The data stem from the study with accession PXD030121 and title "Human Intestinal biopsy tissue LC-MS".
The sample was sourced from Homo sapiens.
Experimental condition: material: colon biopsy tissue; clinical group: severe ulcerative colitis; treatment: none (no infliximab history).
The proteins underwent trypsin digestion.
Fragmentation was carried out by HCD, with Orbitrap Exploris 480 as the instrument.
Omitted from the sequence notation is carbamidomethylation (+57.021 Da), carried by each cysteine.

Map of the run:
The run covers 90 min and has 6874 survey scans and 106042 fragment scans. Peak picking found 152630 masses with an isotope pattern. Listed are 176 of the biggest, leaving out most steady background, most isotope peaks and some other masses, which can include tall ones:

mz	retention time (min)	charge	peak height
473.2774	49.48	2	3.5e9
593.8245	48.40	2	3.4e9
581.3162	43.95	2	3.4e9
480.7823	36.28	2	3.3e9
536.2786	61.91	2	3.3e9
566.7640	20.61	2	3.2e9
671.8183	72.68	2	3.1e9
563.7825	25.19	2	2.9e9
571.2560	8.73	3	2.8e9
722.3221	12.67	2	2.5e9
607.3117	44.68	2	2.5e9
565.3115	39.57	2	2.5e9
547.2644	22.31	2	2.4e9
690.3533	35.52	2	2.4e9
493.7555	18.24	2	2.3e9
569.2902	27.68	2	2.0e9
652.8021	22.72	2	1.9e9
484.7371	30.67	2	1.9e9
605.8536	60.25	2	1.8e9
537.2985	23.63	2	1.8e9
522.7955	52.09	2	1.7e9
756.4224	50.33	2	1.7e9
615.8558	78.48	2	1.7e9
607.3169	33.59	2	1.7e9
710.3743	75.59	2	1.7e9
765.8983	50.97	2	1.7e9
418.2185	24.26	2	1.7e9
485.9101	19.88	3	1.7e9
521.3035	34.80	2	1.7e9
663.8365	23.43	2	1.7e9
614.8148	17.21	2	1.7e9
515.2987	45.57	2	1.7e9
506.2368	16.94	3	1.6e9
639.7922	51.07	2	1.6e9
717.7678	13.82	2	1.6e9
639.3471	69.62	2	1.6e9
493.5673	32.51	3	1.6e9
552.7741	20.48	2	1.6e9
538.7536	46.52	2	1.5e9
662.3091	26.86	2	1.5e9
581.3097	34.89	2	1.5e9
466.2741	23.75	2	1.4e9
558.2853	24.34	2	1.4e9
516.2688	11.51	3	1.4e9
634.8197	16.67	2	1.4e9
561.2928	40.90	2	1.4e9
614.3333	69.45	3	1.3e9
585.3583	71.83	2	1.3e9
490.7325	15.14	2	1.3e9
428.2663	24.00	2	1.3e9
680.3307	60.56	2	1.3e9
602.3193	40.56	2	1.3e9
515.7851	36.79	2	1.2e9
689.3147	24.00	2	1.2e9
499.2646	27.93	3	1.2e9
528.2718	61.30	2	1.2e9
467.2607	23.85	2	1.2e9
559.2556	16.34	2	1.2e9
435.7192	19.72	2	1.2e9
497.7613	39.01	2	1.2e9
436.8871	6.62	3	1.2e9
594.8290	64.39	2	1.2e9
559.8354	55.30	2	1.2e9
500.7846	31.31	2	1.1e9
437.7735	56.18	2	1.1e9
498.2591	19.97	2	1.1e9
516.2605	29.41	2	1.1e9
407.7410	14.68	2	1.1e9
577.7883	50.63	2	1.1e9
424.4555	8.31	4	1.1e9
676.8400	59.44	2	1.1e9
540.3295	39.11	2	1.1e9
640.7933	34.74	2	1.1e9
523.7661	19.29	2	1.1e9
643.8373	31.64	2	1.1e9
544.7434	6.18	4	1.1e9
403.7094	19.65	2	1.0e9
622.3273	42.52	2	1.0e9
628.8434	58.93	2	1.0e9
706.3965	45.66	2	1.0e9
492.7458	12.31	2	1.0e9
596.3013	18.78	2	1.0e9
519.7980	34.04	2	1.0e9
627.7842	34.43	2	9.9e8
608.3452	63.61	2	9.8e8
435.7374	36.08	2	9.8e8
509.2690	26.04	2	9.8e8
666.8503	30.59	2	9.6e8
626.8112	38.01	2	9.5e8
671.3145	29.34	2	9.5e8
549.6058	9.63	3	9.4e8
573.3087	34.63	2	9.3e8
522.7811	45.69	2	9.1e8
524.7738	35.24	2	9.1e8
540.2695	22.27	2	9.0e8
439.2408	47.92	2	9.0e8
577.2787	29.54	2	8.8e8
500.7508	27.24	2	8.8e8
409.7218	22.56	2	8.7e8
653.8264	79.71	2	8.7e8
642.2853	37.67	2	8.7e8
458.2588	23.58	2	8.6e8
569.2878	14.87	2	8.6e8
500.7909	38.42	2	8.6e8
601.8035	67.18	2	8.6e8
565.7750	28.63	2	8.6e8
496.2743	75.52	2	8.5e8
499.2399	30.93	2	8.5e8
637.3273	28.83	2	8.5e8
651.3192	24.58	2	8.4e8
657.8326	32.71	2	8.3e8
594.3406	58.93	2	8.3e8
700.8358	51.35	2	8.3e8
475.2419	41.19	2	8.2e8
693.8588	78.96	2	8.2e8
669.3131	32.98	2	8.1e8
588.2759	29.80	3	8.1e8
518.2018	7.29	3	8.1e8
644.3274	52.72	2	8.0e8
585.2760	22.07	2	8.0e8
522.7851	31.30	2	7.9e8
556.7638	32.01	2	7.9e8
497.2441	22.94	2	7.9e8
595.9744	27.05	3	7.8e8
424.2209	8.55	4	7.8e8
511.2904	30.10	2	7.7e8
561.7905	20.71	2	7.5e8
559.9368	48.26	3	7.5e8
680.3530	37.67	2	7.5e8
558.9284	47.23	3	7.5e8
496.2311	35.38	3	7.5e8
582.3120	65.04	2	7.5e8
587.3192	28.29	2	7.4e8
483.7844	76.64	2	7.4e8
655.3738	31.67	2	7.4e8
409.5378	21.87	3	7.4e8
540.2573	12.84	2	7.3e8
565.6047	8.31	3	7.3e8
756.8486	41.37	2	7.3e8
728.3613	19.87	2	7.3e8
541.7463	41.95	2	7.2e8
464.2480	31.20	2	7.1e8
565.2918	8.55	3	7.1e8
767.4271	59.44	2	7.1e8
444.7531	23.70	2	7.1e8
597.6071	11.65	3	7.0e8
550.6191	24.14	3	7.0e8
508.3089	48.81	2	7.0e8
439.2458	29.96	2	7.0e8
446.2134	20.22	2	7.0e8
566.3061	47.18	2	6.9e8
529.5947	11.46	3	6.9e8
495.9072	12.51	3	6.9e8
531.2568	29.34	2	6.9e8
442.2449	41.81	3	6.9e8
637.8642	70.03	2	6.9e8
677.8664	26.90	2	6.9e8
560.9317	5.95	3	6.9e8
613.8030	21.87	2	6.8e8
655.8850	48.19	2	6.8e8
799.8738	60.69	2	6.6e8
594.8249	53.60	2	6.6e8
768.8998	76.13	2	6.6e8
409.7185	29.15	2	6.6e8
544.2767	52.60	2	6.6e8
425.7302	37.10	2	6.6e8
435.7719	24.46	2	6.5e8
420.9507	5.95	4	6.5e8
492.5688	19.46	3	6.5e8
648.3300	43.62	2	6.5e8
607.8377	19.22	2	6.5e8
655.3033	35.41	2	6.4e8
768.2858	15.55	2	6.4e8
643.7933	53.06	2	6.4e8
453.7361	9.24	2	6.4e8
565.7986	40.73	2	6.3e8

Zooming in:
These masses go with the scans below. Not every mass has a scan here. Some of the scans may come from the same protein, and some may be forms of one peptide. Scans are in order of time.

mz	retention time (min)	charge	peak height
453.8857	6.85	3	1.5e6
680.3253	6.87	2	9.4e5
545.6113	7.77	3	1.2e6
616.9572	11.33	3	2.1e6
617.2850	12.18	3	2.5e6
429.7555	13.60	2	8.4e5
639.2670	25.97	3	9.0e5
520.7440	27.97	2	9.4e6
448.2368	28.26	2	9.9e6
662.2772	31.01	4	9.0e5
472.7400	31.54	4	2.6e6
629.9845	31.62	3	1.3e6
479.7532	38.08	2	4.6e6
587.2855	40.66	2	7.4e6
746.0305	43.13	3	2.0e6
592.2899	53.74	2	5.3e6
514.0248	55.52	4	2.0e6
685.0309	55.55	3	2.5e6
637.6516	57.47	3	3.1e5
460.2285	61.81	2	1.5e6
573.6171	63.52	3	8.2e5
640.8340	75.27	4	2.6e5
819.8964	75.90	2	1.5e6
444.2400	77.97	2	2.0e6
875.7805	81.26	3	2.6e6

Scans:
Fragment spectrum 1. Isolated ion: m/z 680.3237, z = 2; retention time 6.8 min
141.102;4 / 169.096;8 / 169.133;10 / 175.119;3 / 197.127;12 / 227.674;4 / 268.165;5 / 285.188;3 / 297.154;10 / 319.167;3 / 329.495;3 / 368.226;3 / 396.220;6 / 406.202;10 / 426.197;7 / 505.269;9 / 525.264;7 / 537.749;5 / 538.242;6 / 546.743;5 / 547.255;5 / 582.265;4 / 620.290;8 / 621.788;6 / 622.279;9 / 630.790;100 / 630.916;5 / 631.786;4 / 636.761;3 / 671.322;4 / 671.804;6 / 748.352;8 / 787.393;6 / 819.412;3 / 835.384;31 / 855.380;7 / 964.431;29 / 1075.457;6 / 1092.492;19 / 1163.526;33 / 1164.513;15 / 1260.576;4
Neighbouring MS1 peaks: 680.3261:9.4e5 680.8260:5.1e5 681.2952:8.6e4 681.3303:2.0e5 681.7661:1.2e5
Likeliest peptide: VPAQESQDVSGSR 99%
Labelled peaks:
y12++: 630.790
y11: 1163.526
y8: 835.384
y9: 964.431
y10: 1092.492
b2: 197.127
a2: 169.133
y4: 406.202
internal-PAQ: 297.154
y5: 505.269
y12-NH3++: 622.279
y6: 620.290
y7: 748.352
internal-PA: 169.096
internal-PAQE: 426.197
b8: 855.380
b5: 525.264
b4: 396.220
precursor-NH3++: 671.804
y10-NH3: 1075.457
y12-H2O++: 621.788
y10-H2O++: 537.749
b3: 268.165
y10++: 546.743
y12: 1260.576
y11++: 582.265
internal-PA-CO: 141.102
precursor-H2O++: 671.322
y1: 175.119
a4: 368.226
y3: 319.167

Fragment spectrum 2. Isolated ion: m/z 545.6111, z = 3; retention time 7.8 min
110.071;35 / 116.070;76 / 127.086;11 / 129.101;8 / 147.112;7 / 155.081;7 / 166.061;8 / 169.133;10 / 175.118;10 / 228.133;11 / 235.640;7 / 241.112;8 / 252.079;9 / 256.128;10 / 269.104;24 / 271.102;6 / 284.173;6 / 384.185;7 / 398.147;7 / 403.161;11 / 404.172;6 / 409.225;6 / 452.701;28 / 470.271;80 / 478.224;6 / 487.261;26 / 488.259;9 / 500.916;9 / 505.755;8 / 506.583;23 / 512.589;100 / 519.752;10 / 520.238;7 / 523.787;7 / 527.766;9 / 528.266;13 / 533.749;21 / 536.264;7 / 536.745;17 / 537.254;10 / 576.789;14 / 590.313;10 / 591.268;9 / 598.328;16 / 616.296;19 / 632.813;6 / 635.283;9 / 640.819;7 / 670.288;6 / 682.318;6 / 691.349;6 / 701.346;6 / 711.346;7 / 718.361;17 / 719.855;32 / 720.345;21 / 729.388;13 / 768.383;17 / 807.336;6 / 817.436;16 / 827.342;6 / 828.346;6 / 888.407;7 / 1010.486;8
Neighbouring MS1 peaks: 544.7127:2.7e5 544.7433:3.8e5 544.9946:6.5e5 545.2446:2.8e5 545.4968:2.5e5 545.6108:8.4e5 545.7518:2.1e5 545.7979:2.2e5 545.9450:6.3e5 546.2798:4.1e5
Likeliest peptide: VPGTQAASTSHQPPTR 99%
Labelled peaks:
y15+++: 512.589
y4: 470.271
immonium H: 110.071
y14++: 719.855
y6-NH3: 718.361
y15++: 768.383
y5: 598.328
y11++: 576.789
a2: 169.133
y1: 175.118
internal-PGT: 256.128
y9++: 505.755
y9: 1010.486
internal-PGTQ: 384.185
y4++: 235.640
y12++: 640.819
y14-NH3++: 711.346
y13++: 691.349

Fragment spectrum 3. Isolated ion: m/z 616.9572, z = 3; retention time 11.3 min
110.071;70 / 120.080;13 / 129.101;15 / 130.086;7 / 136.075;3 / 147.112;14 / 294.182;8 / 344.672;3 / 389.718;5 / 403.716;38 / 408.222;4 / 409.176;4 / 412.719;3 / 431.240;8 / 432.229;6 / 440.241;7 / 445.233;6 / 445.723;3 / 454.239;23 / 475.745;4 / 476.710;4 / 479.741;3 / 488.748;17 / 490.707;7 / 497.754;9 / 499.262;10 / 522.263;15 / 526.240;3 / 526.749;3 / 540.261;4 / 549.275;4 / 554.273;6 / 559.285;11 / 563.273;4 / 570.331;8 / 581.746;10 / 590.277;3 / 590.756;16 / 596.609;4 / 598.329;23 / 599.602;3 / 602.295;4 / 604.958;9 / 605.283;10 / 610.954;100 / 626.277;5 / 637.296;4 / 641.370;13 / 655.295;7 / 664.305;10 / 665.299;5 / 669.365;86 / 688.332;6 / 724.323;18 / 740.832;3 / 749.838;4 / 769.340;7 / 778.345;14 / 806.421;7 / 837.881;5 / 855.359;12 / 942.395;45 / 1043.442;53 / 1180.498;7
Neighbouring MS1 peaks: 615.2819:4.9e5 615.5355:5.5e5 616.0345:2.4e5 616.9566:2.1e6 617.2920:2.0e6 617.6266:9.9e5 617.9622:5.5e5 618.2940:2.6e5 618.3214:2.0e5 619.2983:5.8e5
Likeliest peptide: RAPSSVAHTSMSDNGGFK 99%
Labelled peaks:
precursor-H2O+++: 610.954
b7: 669.365
immonium H: 110.071
y10: 1043.442
y9: 942.395
b8++: 403.716
b9++: 454.239
b6: 598.329
y7: 724.323
b10-H2O++: 488.748
y11++: 590.756
y5: 522.263
y1-H2O: 129.101
y1: 147.112
b16++: 778.345
immonium F: 120.080
a7: 641.370
y8: 855.359
y11-H2O++: 581.746
b13++: 664.305
b5: 499.262
b10++: 497.754
a6: 570.331
y2: 294.182
y11: 1180.498
b8: 806.421
b13-H2O++: 655.295
y1-NH3: 130.086
b16-H2O++: 769.340
b9-H2O++: 445.233
b11-H2O++: 554.273
y17-H2O++: 837.881
y12++: 626.277
y4: 408.222
y6: 637.296
b15++: 749.838
b11++: 563.273
b9-NH3++: 445.723
b15-H2O++: 740.832

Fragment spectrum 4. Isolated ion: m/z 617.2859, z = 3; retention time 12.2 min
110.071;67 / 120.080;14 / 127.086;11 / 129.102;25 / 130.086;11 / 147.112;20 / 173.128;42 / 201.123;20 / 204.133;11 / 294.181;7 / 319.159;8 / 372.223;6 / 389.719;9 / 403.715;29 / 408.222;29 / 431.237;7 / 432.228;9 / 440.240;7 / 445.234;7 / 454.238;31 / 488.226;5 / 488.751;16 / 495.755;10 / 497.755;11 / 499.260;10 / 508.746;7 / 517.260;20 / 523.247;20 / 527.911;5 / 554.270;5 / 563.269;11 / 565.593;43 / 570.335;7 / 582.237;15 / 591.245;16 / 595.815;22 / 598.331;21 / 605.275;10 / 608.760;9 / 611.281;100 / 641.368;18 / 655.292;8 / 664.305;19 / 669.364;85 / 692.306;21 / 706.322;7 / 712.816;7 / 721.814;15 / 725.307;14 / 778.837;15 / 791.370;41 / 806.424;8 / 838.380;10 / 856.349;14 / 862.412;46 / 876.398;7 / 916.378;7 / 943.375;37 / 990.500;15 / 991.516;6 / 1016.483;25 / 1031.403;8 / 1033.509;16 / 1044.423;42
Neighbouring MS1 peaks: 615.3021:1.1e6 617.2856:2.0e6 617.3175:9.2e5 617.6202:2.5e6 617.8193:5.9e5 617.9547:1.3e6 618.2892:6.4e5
Against scan 3, the neutral mass is about 0.99 Da heavier. Shared peaks include that scan's b8++, b9++, b10++, b11++, b13++, y1, y2 and y4. Shifted by that mass, divided by the ion's charge: scan 3's b16++ to 778.837, y5 to 523.247, y7 to 725.307, y8 to 856.349, y9 to 943.375.
Likeliest peptide: RAPSSVAHTSMSDN(+0.98)GGFK 99%
Labelled peaks:
precursor-H2O+++: 611.281
b7: 669.364
immonium H: 110.071
y10: 1044.423
y9: 943.375
b9++: 454.238
b8++: 403.715
y4: 408.222
y1-H2O: 129.102
b6: 598.331
y5: 523.247
y1: 147.112
b13++: 664.305
a7: 641.368
y11++: 591.245
b10-H2O++: 488.751
b14++: 721.814
b16++: 778.837
y11-H2O++: 582.237
y7: 725.307
immonium F: 120.080
y8: 856.349
b10++: 497.755
y1-NH3: 130.086
b11++: 563.269
b5: 499.260
b8: 806.424
b13-H2O++: 655.292
a6: 570.335
y2: 294.181
b9-H2O++: 445.234
b14-H2O++: 712.816
b11-H2O++: 554.270

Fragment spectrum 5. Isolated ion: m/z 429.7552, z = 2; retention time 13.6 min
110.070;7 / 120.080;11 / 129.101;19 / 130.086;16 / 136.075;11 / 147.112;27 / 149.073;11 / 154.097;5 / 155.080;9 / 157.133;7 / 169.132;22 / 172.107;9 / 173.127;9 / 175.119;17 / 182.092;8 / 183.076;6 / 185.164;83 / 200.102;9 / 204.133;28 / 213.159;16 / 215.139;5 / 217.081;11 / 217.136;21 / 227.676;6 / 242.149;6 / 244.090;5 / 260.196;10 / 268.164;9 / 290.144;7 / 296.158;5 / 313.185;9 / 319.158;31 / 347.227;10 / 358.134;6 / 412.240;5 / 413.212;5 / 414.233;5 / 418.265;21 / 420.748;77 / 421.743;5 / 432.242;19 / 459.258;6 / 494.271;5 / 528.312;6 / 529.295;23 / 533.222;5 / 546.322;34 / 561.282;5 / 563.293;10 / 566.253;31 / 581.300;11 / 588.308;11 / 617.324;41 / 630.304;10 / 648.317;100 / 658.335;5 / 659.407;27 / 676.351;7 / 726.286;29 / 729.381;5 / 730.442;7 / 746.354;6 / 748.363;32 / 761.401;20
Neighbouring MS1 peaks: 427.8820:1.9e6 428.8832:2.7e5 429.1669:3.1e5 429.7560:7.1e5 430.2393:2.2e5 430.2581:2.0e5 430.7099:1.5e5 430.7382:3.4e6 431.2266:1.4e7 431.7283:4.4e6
Likeliest peptide: QAIQASIK 99%
Labelled peaks:
precursor-H2O++: 420.748
y5: 546.322
y1: 147.112
y6: 659.407
y5-NH3: 529.295
y4: 418.265
y1-H2O: 129.101
y1-NH3: 130.086
b6-H2O: 581.300
y3: 347.227
y2: 260.196
b3: 313.185
b2: 200.102
a2: 172.107
b2-H2O: 182.092
y7: 730.442
b2-NH3: 183.076
y5-H2O: 528.312
b5-H2O: 494.271
b3-NH3: 296.158

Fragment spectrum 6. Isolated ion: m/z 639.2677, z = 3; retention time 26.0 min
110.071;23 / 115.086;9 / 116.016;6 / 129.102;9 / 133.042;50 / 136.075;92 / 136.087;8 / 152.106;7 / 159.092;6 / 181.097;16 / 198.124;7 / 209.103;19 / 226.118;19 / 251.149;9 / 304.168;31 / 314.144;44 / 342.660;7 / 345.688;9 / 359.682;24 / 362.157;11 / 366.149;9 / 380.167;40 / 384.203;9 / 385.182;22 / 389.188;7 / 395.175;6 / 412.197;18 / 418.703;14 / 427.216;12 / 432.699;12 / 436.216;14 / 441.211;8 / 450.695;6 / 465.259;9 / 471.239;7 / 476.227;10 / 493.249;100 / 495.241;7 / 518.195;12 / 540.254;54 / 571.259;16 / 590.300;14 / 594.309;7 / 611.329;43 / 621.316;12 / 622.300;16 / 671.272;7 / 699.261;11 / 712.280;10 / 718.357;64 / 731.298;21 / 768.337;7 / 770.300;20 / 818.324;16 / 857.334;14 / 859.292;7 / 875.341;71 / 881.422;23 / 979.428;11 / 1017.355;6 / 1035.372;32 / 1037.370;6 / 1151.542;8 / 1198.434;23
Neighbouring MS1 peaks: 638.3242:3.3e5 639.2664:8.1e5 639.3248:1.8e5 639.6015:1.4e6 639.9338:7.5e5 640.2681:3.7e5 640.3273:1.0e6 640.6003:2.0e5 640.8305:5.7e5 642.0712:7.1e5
Likeliest peptide: NQHIPQYCGSCWAHAS 99%
Labelled peaks:
b4: 493.249
immonium Y: 136.075
y8: 875.341
b6: 718.357
immonium C(cam): 133.042
y3: 314.144
b3: 380.167
y9: 1035.372
b6++: 359.682
immonium H: 110.071
b7: 881.422
y10: 1198.434
y4: 385.182
y6: 731.298
internal-PQ: 226.118
internal-AH: 209.103
y7: 818.324
y5: 571.259
b5: 590.300
y8-H2O: 857.334
y9++: 518.195
b7-NH3++: 432.699
b3-H2O: 362.157
y12++: 712.280
b4-NH3: 476.227
internal-HI: 251.149
y6++: 366.149
b7++: 441.211
internal-PQ-CO: 198.124
immonium W: 159.092
y9-H2O: 1017.355

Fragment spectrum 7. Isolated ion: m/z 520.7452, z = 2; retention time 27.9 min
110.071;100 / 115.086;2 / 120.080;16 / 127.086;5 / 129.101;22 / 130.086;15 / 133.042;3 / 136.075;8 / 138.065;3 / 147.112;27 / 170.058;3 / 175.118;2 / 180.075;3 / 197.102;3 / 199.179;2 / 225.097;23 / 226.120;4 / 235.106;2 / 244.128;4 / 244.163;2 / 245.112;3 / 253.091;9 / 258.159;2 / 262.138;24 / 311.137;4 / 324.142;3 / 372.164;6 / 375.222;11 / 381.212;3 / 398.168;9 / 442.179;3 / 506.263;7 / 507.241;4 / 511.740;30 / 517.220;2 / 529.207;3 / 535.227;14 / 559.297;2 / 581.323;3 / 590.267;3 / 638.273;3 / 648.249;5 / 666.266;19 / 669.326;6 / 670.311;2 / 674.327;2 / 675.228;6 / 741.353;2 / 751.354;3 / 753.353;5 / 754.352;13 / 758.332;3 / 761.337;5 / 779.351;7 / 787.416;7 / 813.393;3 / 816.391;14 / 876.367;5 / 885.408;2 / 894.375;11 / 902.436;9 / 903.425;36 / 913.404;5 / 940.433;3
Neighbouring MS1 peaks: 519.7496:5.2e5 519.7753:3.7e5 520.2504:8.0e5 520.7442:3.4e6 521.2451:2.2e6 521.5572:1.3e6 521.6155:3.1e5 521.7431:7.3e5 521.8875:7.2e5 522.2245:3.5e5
Likeliest peptide: HSFYMLDK 99%
Labelled peaks:
immonium H: 110.071
y7: 903.425
precursor-H2O++: 511.740
y1: 147.112
y2: 262.138
b2: 225.097
y1-H2O: 129.101
b5: 666.266
immonium F: 120.080
y1-NH3: 130.086
y6: 816.391
b4: 535.227
y3: 375.222
b7: 894.375
internal-SFY: 398.168
immonium Y: 136.075
b6: 779.351
y4: 506.263
y5: 669.326
b3: 372.164
b7-H2O: 876.367
b6-H2O: 761.337
y2-H2O: 244.128
internal-FY: 311.137
a2: 197.102
internal-SFYM: 529.207
internal-FYM: 442.179
y2-NH3: 245.112
a5: 638.273
a6: 751.354
internal-SF: 235.106
y7-H2O: 885.408
b4-H2O: 517.220

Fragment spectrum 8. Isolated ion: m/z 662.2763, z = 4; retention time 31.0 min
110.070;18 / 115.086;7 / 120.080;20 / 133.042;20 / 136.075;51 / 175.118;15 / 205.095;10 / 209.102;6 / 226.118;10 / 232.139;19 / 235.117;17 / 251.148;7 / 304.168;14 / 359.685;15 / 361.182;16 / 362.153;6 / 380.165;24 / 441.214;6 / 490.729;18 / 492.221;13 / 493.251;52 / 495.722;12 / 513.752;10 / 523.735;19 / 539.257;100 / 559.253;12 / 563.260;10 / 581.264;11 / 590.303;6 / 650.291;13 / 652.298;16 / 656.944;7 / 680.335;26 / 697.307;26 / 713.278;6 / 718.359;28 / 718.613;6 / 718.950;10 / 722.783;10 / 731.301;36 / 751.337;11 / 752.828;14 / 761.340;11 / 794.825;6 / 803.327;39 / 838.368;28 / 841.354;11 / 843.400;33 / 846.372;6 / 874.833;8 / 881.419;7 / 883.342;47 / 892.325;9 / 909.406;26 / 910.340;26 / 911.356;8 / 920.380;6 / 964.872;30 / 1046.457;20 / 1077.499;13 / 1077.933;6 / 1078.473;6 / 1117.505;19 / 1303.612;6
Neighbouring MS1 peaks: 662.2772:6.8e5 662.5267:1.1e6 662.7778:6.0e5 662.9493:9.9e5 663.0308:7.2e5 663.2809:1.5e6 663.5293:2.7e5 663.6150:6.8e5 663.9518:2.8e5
Likeliest peptide: NQHIPQYCGSCW(+15.99)AHAS(-18.01)TSAMADR 35%
Labelled peaks:
b4: 493.251
immonium Y: 136.075
y16++: 883.342
y15++: 803.327
y13++: 731.301
y17++: 964.872
b6: 718.359
b3: 380.165
immonium C(cam): 133.042
immonium H: 110.070
y3: 361.182
b6++: 359.685
y1: 175.118
y4: 492.221
y6: 650.291
y7: 751.337
y5: 563.260
internal-PQ: 226.118
y13-NH3++: 722.783
y19+++ M+1: 718.950
y16-NH3++: 874.833
internal-HI: 251.148
b7: 881.419
b5: 590.303
y19+++: 718.613
internal-AH: 209.102
b19++: 1077.933
b7++: 441.214
b3-H2O: 362.153

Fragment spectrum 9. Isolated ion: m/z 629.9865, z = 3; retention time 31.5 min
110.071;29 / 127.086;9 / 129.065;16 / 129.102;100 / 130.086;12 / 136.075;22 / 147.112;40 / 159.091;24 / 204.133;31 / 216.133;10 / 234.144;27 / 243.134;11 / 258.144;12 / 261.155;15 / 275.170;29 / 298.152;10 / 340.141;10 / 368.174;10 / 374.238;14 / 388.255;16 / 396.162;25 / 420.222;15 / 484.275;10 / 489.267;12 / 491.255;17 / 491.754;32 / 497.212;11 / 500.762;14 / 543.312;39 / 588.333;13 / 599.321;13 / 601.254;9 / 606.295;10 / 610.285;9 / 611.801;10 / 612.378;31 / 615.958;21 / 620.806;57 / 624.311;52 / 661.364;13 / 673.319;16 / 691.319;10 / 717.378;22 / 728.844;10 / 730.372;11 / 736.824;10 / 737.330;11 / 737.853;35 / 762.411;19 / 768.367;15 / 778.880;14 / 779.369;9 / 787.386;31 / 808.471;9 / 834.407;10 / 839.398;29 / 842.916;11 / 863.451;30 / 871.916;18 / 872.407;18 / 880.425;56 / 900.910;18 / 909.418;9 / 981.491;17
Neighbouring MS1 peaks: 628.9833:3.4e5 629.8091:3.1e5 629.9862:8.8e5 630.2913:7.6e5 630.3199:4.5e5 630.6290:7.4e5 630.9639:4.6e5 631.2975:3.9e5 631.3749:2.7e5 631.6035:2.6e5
Likeliest peptide: KWNFDFQNHKPLEGK 99%
Labelled peaks:
y1-H2O: 129.102
y14++: 880.425
precursor-NH3+++: 624.311
y1: 147.112
y5: 543.312
y2: 204.133
y13++: 787.386
immonium H: 110.071
immonium W: 159.091
y14-NH3++: 871.916
b10++: 673.319
y13-NH3++: 778.880
y10++: 599.321
y1-NH3: 130.086
b13++: 842.916
y12++: 730.372
b5: 691.319
b13-NH3++: 834.407
b2-NH3: 298.152
y7: 808.471

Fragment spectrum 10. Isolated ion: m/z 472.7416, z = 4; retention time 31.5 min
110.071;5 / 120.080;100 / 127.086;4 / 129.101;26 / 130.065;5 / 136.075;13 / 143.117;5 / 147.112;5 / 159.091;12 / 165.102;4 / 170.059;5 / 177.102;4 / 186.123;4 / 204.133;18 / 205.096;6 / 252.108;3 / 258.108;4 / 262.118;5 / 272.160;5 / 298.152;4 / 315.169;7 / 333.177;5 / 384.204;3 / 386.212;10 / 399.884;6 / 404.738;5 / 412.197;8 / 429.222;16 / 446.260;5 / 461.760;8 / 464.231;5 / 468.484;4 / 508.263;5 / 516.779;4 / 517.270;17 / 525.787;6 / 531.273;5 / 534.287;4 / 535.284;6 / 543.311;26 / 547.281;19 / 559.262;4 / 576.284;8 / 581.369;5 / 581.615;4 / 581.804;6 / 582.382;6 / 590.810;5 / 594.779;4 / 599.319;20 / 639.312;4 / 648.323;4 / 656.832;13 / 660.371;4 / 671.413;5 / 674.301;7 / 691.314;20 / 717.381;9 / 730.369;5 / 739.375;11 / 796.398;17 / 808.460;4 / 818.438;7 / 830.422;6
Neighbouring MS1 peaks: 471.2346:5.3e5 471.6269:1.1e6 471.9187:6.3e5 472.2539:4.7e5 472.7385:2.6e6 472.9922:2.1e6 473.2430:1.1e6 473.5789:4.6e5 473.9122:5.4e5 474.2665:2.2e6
The same neutral mass as scan 9, at another charge and at about the same time. Shared peaks include scan 9's b5, y1, y2, y5, y7, y10++ and y12++.
Likeliest peptide: KWNFDFQNHKPLEGK 99%
Labelled peaks:
immonium F: 120.080
y1-H2O: 129.101
y5: 543.311
y10++: 599.319
b5: 691.314
y2: 204.133
y9-NH3++: 517.270
b3: 429.222
y11++: 656.832
immonium W: 159.091
b3-NH3: 412.197
y8++: 461.760
b4: 576.284
b5-NH3: 674.301
y3-H2O: 315.169
y9++: 525.787
y10+++: 399.884
y3: 333.177
y1: 147.112
immonium H: 110.071
internal-NF: 262.118
y6: 671.413
y4: 446.260
y12++: 730.369
internal-QNHK: 508.263
y7++: 404.738
y10-NH3++: 590.810
y5++: 272.160
y9-H2O++: 516.779
b4-NH3: 559.262
precursor-NH3++++: 468.484
y7: 808.460
b2-NH3: 298.152
y2-H2O: 186.123
y11-NH3++: 648.323
internal-NH: 252.108

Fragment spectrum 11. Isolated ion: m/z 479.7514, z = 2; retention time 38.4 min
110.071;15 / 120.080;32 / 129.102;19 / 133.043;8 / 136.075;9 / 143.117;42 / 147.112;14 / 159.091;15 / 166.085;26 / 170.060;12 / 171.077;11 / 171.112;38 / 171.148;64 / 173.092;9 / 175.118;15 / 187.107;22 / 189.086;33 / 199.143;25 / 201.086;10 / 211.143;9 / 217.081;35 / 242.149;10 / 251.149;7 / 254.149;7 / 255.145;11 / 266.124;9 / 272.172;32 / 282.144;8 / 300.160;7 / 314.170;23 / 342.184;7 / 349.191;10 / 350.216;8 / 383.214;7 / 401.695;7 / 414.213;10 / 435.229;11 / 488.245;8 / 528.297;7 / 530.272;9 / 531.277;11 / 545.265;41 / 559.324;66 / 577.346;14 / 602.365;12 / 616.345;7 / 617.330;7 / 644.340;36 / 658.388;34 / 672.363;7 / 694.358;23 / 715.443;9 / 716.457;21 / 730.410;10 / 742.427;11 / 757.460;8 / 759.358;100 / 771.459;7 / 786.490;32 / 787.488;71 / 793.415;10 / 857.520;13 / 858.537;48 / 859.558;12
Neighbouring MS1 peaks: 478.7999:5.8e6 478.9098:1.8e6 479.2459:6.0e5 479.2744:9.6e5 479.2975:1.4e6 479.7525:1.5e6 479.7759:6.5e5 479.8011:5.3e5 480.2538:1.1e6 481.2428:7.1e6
Likeliest peptide: unassigned

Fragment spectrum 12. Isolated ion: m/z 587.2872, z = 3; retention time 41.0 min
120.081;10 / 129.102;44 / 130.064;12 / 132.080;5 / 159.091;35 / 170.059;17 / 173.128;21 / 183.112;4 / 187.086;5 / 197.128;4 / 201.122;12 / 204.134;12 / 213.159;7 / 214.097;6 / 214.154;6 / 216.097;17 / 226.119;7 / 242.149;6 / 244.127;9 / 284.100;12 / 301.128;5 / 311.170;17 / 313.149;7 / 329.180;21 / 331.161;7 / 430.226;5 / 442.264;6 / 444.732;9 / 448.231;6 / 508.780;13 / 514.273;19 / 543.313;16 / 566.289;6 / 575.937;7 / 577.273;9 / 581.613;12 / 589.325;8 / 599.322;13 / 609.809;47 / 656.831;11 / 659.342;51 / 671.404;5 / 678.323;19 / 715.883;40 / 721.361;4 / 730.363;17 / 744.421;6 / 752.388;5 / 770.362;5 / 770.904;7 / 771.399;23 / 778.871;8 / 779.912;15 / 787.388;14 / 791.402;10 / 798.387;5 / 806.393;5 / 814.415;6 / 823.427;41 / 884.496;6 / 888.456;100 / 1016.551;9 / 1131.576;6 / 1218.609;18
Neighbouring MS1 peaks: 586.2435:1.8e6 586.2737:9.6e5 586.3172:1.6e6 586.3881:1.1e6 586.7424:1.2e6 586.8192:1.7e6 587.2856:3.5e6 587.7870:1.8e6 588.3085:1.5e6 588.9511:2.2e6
Compared with scan 10, this peptide measures about 128.10 Da lighter. The peaks in common include scan 10's y2, y5, y6, y10++, y11++ and y12++. Moved by the same mass: scan 10's b3 to 301.128 (b2 here).
Likeliest peptide: WNFDFQNHKPLEGK 99%
Labelled peaks:
y1-H2O: 129.102
immonium W: 159.091
y12++: 730.363
y5: 543.313
y13++: 787.388
y10++: 599.322
b2-NH3: 284.100
precursor-NH3+++: 581.613
y2: 204.134
y11++: 656.831
immonium F: 120.081
b12++: 778.871
b2: 301.128
y6: 671.404
b12-NH3++: 770.362
y12-H2O++: 721.361

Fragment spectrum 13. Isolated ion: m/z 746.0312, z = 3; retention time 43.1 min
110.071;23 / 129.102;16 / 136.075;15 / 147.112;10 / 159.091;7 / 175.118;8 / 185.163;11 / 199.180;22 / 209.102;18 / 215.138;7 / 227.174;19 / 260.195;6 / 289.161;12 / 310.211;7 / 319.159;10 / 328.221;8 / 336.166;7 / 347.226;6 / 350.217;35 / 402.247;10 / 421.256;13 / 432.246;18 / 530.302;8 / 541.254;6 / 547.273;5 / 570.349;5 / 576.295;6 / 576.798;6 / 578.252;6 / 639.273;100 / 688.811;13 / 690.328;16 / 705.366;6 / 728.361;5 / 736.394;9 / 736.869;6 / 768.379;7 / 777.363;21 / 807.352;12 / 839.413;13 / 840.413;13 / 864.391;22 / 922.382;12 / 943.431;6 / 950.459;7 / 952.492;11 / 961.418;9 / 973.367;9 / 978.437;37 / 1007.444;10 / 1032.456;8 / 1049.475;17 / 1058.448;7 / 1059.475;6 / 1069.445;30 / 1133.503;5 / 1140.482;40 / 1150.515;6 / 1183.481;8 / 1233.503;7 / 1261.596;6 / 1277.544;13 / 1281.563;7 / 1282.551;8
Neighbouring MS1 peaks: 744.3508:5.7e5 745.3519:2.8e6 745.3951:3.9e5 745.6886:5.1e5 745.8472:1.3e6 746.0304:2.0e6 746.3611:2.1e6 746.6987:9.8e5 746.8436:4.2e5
Likeliest peptide: ILTLESNVDTTANSSCQINR 99%
Labelled peaks:
y8: 978.437
a2: 199.180
y7: 864.391
y6: 777.363
b2: 227.174
y9: 1049.475
y5: 690.328
y2: 289.161
y3: 402.247
y8-NH3: 961.418
y1: 175.118
b3: 328.221
y4: 530.302
y9-NH3: 1032.456
b3-H2O: 310.211
y10: 1150.515
y10-NH3: 1133.503
b5: 570.349

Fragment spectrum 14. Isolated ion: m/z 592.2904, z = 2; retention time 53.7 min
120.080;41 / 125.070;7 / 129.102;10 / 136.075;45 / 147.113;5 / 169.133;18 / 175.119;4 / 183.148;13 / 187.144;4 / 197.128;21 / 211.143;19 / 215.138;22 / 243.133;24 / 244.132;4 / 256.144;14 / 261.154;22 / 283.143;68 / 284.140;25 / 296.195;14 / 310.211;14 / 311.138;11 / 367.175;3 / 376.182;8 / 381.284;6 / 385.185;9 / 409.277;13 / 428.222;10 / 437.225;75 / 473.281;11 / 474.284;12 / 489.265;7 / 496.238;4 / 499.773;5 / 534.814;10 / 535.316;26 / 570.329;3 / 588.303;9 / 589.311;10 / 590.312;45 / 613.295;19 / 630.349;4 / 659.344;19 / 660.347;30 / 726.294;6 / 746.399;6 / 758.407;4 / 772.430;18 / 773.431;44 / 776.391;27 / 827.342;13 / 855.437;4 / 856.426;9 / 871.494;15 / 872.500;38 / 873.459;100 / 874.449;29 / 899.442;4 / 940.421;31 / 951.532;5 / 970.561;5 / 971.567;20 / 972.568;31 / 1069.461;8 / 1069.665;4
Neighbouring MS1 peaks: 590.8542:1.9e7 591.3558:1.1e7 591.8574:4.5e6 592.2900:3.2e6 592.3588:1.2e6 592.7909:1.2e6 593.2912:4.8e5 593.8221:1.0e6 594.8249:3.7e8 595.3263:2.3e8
Likeliest peptide: FYPWTIDNK 99%
Labelled peaks:
y7++: 437.225
a2: 283.143
immonium Y: 136.075
y5: 590.312
immonium F: 120.080
y6: 776.391
internal-PW: 284.140
internal-TI: 215.138
y2: 261.154
internal-TI-H2O: 197.128
internal-PWTID: 613.295
internal-PW-CO: 256.144
b2: 311.138
y1-H2O: 129.102
y7-H2O++: 428.222
internal-PWT: 385.185
y3: 376.182
y4: 489.265
y1: 147.113
y7-H2O: 855.437
internal-TI-CO: 187.144
internal-PWT-H2O: 367.175

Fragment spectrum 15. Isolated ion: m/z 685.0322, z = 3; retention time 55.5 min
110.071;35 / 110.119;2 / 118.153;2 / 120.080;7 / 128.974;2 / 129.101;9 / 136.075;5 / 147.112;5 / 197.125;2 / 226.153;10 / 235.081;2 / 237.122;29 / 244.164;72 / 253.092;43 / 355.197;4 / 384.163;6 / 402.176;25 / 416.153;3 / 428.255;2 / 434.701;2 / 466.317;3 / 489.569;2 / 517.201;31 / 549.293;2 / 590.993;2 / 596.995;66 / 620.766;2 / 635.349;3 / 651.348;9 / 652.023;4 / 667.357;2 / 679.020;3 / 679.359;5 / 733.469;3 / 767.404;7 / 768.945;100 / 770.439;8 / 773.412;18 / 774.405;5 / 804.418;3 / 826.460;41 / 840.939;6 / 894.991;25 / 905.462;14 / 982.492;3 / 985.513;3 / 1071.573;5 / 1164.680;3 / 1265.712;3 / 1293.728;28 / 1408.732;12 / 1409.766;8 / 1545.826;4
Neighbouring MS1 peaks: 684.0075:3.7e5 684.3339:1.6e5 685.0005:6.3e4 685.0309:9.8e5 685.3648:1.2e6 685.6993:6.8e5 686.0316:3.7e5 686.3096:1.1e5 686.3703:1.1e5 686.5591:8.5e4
Likeliest peptide: TYHDPVLRPGILGNFEPK 99%
Labelled peaks:
y14++: 768.945
y2: 244.164
y16+++: 596.995
internal-HD: 253.092
y15++: 826.460
immonium H: 110.071
b4: 517.201
a2: 237.122
b3: 402.176
y16++: 894.991
b16++: 905.462
y2-H2O: 226.153
y17+++: 651.348
y1-H2O: 129.101
immonium F: 120.080
b14++: 767.404
b15++: 840.939
b3-H2O: 384.163
y1: 147.112
y10: 1071.573
immonium Y: 136.075
precursor-NH3+++: 679.359
y3-H2O: 355.197
internal-YHD: 416.153
precursor-H2O+++: 679.020
b8: 982.492
y7: 804.418
internal-PV: 197.125

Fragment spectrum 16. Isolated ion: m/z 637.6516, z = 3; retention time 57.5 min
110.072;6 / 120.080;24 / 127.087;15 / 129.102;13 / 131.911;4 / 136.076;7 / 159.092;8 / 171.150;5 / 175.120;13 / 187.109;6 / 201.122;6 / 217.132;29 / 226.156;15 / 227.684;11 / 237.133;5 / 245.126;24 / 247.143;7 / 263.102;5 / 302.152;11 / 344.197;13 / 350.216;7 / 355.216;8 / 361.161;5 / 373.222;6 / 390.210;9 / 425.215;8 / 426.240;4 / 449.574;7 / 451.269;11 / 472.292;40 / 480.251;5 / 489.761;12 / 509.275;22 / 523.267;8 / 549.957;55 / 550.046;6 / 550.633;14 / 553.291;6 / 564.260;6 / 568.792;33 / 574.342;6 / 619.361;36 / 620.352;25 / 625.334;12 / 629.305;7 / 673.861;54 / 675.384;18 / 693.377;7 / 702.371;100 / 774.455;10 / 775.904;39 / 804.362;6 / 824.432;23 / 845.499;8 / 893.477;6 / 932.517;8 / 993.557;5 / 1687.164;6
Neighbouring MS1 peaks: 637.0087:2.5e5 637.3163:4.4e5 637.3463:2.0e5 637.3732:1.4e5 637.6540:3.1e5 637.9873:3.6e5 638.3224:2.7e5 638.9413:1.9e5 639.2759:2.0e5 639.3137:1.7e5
Likeliest peptide: no reliable match

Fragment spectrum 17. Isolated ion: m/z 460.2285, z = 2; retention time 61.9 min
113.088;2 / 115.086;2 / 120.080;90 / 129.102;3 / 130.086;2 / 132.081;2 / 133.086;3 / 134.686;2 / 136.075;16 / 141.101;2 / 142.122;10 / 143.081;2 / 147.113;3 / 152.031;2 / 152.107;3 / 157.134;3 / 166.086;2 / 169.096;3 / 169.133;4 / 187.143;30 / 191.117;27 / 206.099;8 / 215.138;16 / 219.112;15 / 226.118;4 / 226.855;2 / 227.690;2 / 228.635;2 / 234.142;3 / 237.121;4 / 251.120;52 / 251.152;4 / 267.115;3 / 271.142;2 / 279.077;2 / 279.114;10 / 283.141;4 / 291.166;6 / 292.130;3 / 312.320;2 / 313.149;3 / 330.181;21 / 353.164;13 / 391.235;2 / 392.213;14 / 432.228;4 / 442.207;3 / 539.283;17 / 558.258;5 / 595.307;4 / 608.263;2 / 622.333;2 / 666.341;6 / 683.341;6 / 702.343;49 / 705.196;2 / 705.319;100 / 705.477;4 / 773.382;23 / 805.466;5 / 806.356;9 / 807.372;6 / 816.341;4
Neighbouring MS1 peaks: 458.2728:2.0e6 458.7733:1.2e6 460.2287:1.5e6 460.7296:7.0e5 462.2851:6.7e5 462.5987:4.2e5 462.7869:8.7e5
Likeliest peptide: LTPDMQSK 99%
Labelled peaks:
y6: 705.319
a2: 187.143
b2: 215.138
y6++: 353.164
y7: 806.356
b5: 558.258
y1-H2O: 129.102
y1: 147.113
y2: 234.142
y1-NH3: 130.086
y5: 608.263

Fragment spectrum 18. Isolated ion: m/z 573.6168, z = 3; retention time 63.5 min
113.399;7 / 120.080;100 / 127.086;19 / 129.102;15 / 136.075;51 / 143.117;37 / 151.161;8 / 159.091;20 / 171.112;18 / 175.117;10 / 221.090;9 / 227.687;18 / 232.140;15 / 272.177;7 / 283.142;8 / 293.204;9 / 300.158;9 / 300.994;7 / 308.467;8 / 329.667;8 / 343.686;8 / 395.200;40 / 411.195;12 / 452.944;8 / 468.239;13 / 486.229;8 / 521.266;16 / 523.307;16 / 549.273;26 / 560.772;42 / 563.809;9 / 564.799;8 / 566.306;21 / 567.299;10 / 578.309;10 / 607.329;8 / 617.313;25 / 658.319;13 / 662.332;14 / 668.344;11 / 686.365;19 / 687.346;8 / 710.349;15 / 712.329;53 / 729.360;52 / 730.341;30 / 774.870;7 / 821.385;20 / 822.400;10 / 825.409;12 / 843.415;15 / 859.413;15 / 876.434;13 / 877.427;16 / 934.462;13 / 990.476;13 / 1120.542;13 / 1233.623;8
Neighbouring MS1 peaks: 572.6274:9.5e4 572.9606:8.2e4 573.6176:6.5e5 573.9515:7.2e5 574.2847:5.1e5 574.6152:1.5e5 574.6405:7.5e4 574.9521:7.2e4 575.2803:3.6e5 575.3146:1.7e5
Likeliest peptide: EKDLEDLFYK(+43.01)YGR 90%
Labelled peaks:
immonium F: 120.080
y5-NH3: 712.329
y5: 729.360
immonium Y: 136.075
y3: 395.200
y4-NH3: 549.273
y4: 566.306
y2: 232.140
b7: 843.415
y6-NH3: 859.413
b4-H2O: 468.239
y6: 876.434
b8: 990.476
b7-H2O: 825.409
y1: 175.117
internal-YG: 221.090

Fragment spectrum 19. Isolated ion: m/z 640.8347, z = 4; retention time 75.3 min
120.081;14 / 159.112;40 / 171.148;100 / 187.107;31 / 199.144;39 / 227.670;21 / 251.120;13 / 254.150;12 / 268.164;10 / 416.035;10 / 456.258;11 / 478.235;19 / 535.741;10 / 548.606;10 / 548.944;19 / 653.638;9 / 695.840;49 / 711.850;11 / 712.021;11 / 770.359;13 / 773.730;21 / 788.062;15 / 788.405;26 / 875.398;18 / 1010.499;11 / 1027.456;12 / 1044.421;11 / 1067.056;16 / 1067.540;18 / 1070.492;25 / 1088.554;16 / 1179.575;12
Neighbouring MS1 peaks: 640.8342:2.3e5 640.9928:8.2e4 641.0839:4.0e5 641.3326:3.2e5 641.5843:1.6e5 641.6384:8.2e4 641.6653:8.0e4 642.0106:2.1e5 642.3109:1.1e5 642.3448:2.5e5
Likeliest peptide: none found

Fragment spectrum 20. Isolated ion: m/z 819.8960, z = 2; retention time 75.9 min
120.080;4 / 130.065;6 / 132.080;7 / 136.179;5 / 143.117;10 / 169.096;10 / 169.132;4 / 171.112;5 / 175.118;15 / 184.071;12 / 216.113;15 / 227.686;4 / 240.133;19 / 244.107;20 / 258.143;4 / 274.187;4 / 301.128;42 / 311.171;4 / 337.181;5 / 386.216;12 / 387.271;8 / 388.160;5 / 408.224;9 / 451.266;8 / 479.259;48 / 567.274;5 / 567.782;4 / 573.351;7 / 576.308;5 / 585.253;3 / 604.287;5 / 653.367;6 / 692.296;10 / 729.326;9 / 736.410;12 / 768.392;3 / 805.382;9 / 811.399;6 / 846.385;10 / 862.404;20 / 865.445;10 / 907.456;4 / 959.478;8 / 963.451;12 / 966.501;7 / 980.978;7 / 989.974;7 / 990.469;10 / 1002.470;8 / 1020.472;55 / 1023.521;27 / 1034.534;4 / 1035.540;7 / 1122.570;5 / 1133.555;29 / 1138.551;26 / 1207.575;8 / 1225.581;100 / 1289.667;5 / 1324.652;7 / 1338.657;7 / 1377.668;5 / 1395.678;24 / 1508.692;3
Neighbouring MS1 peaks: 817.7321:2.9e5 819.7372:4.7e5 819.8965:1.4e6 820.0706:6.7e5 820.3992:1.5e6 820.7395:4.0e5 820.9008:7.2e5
Likeliest peptide: GWGISDGTEYWIVR 99%
Labelled peaks:
y10: 1225.581
b3: 301.128
y8: 1023.521
y9: 1138.551
y12: 1395.678
b2: 244.107
internal-GIS-H2O: 240.133
y1: 175.118
a2: 216.113
y5: 736.410
internal-GI-CO: 143.117
y6: 865.445
y10-H2O: 1207.575
y3: 387.271
y11: 1338.657
y4: 573.351
y7: 966.501
internal-GI: 171.112
y10-H2O++: 604.287
y12-H2O: 1377.668
y2: 274.187
internal-GIS: 258.143

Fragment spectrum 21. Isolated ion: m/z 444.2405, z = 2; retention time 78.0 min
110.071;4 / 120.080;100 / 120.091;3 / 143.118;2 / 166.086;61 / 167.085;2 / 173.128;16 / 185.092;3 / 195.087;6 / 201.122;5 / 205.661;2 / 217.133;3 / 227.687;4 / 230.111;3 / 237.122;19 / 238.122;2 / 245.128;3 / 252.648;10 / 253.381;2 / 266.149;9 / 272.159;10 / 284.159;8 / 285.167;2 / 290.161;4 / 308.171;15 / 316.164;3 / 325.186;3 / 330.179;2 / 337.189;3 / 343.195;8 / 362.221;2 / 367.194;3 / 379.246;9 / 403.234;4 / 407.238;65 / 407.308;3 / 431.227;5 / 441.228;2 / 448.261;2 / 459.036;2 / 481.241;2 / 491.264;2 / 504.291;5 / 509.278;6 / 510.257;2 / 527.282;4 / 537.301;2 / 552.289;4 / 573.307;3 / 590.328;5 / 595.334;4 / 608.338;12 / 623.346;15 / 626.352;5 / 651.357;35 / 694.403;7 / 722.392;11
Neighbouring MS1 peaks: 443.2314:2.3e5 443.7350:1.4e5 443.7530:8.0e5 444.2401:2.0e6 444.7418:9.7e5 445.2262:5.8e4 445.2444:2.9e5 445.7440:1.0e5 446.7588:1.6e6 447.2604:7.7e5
Likeliest peptide: HGLVPFAF 98%
Labelled peaks:
immonium F: 120.080
b4: 407.238
y1: 166.086
b6: 651.357
y2: 237.122
b3: 308.171
b7: 722.392
b5++: 252.648
a4: 379.246
a7: 694.403
b2: 195.087
b5: 504.291
b3-H2O: 290.161
immonium H: 110.071
internal-PF-CO: 217.133
internal-PF: 245.128
internal-PFA: 316.164
y4: 481.241

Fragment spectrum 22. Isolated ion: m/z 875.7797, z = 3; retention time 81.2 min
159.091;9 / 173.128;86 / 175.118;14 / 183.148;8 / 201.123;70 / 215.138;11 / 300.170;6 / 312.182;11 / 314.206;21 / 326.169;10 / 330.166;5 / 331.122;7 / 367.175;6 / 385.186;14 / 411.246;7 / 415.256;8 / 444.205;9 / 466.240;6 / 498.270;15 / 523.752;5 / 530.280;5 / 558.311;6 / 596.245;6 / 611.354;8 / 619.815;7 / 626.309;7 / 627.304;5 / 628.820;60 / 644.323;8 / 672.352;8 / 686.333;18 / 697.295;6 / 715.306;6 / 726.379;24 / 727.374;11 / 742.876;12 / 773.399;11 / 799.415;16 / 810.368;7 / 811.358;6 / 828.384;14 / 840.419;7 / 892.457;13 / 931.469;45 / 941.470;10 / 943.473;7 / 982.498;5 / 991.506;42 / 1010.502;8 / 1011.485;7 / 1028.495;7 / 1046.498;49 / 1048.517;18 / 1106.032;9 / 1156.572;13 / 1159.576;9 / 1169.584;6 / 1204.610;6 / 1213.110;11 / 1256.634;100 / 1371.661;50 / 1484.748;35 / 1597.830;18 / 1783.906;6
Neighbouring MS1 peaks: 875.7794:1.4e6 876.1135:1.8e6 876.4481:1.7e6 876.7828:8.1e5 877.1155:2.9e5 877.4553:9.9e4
Likeliest peptide: SILTDNPTWIIDPIDGTTNFVHR 99%
Labelled peaks:
y11: 1256.634
a2: 173.128
b2: 201.123
y11++: 628.820
y12: 1371.661
y9: 1046.498
y8: 931.469
y17++: 991.506
y13: 1484.748
internal-PTWIID: 726.379
b3: 314.206
y14: 1597.830
y18++: 1048.517
y12++: 686.333
y14++: 799.415
internal-PTWI: 498.270
internal-PTW: 385.186
y1: 175.118
y15++: 892.457
y20++: 1156.572
y13++: 742.876
y21++: 1213.110
internal-LT: 215.138
y6: 773.399
internal-IDP: 326.169
internal-LTDN: 444.205
y10: 1159.576
y19++: 1106.032
immonium W: 159.091
y5: 672.352
b4: 415.256
b6: 644.323
internal-PTWII: 611.354
b9-NH3: 1011.485
b9: 1028.495
y3: 411.246
internal-TDN: 331.122
b6-H2O: 626.309
y11-H2O++: 619.815
y4: 558.311
y15: 1783.906
internal-PTW-H2O: 367.175
y8++: 466.240
internal-WI: 300.170
y9++: 523.752
internal-LTD: 330.166
b5: 530.280
y17-H2O++: 982.498

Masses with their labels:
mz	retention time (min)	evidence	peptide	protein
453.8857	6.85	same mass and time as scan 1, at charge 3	VPAQESQDVSGSR	CDKN1B
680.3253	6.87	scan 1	VPAQESQDVSGSR	CDKN1B
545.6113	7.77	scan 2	VPGTQAASTSHQPPTR	N4BP1
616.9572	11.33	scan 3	RAPSSVAHTSMSDNGGFK	TSSC4
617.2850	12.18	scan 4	RAPSSVAHTSMSDN(+0.98)GGFK	TSSC4
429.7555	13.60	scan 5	QAIQASIK	GALNT7
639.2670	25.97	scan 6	NQHIPQYCGSCWAHAS	CTSZ
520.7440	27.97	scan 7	HSFYMLDK	ITGA1
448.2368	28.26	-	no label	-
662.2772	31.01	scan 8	NQHIPQYCGSCW(+15.99)AHAS(-18.01)TSAMADR (only a guess)	CTSZ, if the peptide is right
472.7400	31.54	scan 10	KWNFDFQNHKPLEGK	CDKN1B
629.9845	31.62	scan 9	KWNFDFQNHKPLEGK	CDKN1B
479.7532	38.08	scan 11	no label	-
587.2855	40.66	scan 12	WNFDFQNHKPLEGK	CDKN1B
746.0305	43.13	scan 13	ILTLESNVDTTANSSCQINR	STRN
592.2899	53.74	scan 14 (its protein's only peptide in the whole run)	FYPWTIDNK	AAGAB (rests on one peptide)
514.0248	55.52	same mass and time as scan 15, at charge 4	TYHDPVLRPGILGNFEPK	GALNT7
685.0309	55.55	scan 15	TYHDPVLRPGILGNFEPK	GALNT7
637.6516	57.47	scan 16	no label	-
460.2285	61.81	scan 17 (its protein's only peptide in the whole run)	LTPDMQSK	LMAN2L (rests on one peptide)
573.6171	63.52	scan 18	EKDLEDLFYK(+43.01)YGR	SRSF9
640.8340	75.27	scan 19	no label	-
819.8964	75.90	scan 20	GWGISDGTEYWIVR	CTSZ
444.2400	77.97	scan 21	HGLVPFAF	SRSF9
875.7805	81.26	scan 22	SILTDNPTWIIDPIDGTTNFVHR	IMPA1

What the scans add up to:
- Scans 1, 9, 10 and 12: 3 peptides of Cyclin-dependent kinase inhibitor 1B (CDKN1B, P46527). These scans cover residues 59-73 and 101-113 of its 198 residues.
- Scans 5 and 15: 2 peptides of N-acetylgalactosaminyltransferase 7 (GALNT7, Q86SF2). These scans cover residues 121-138 and 164-171 of its 657 residues.
- Scans 6 and 20: 2 peptides of Cathepsin Z (CTSZ, Q9UBR2). These scans cover residues 82-97 and 247-260 of its 303 residues. Scan 8 may belong here too.
- Scans 18 and 21: 2 peptides of Serine/arginine-rich splicing factor 9 (SRSF9, Q13242). These scans cover residues 27-39 and 49-56 of its 221 residues.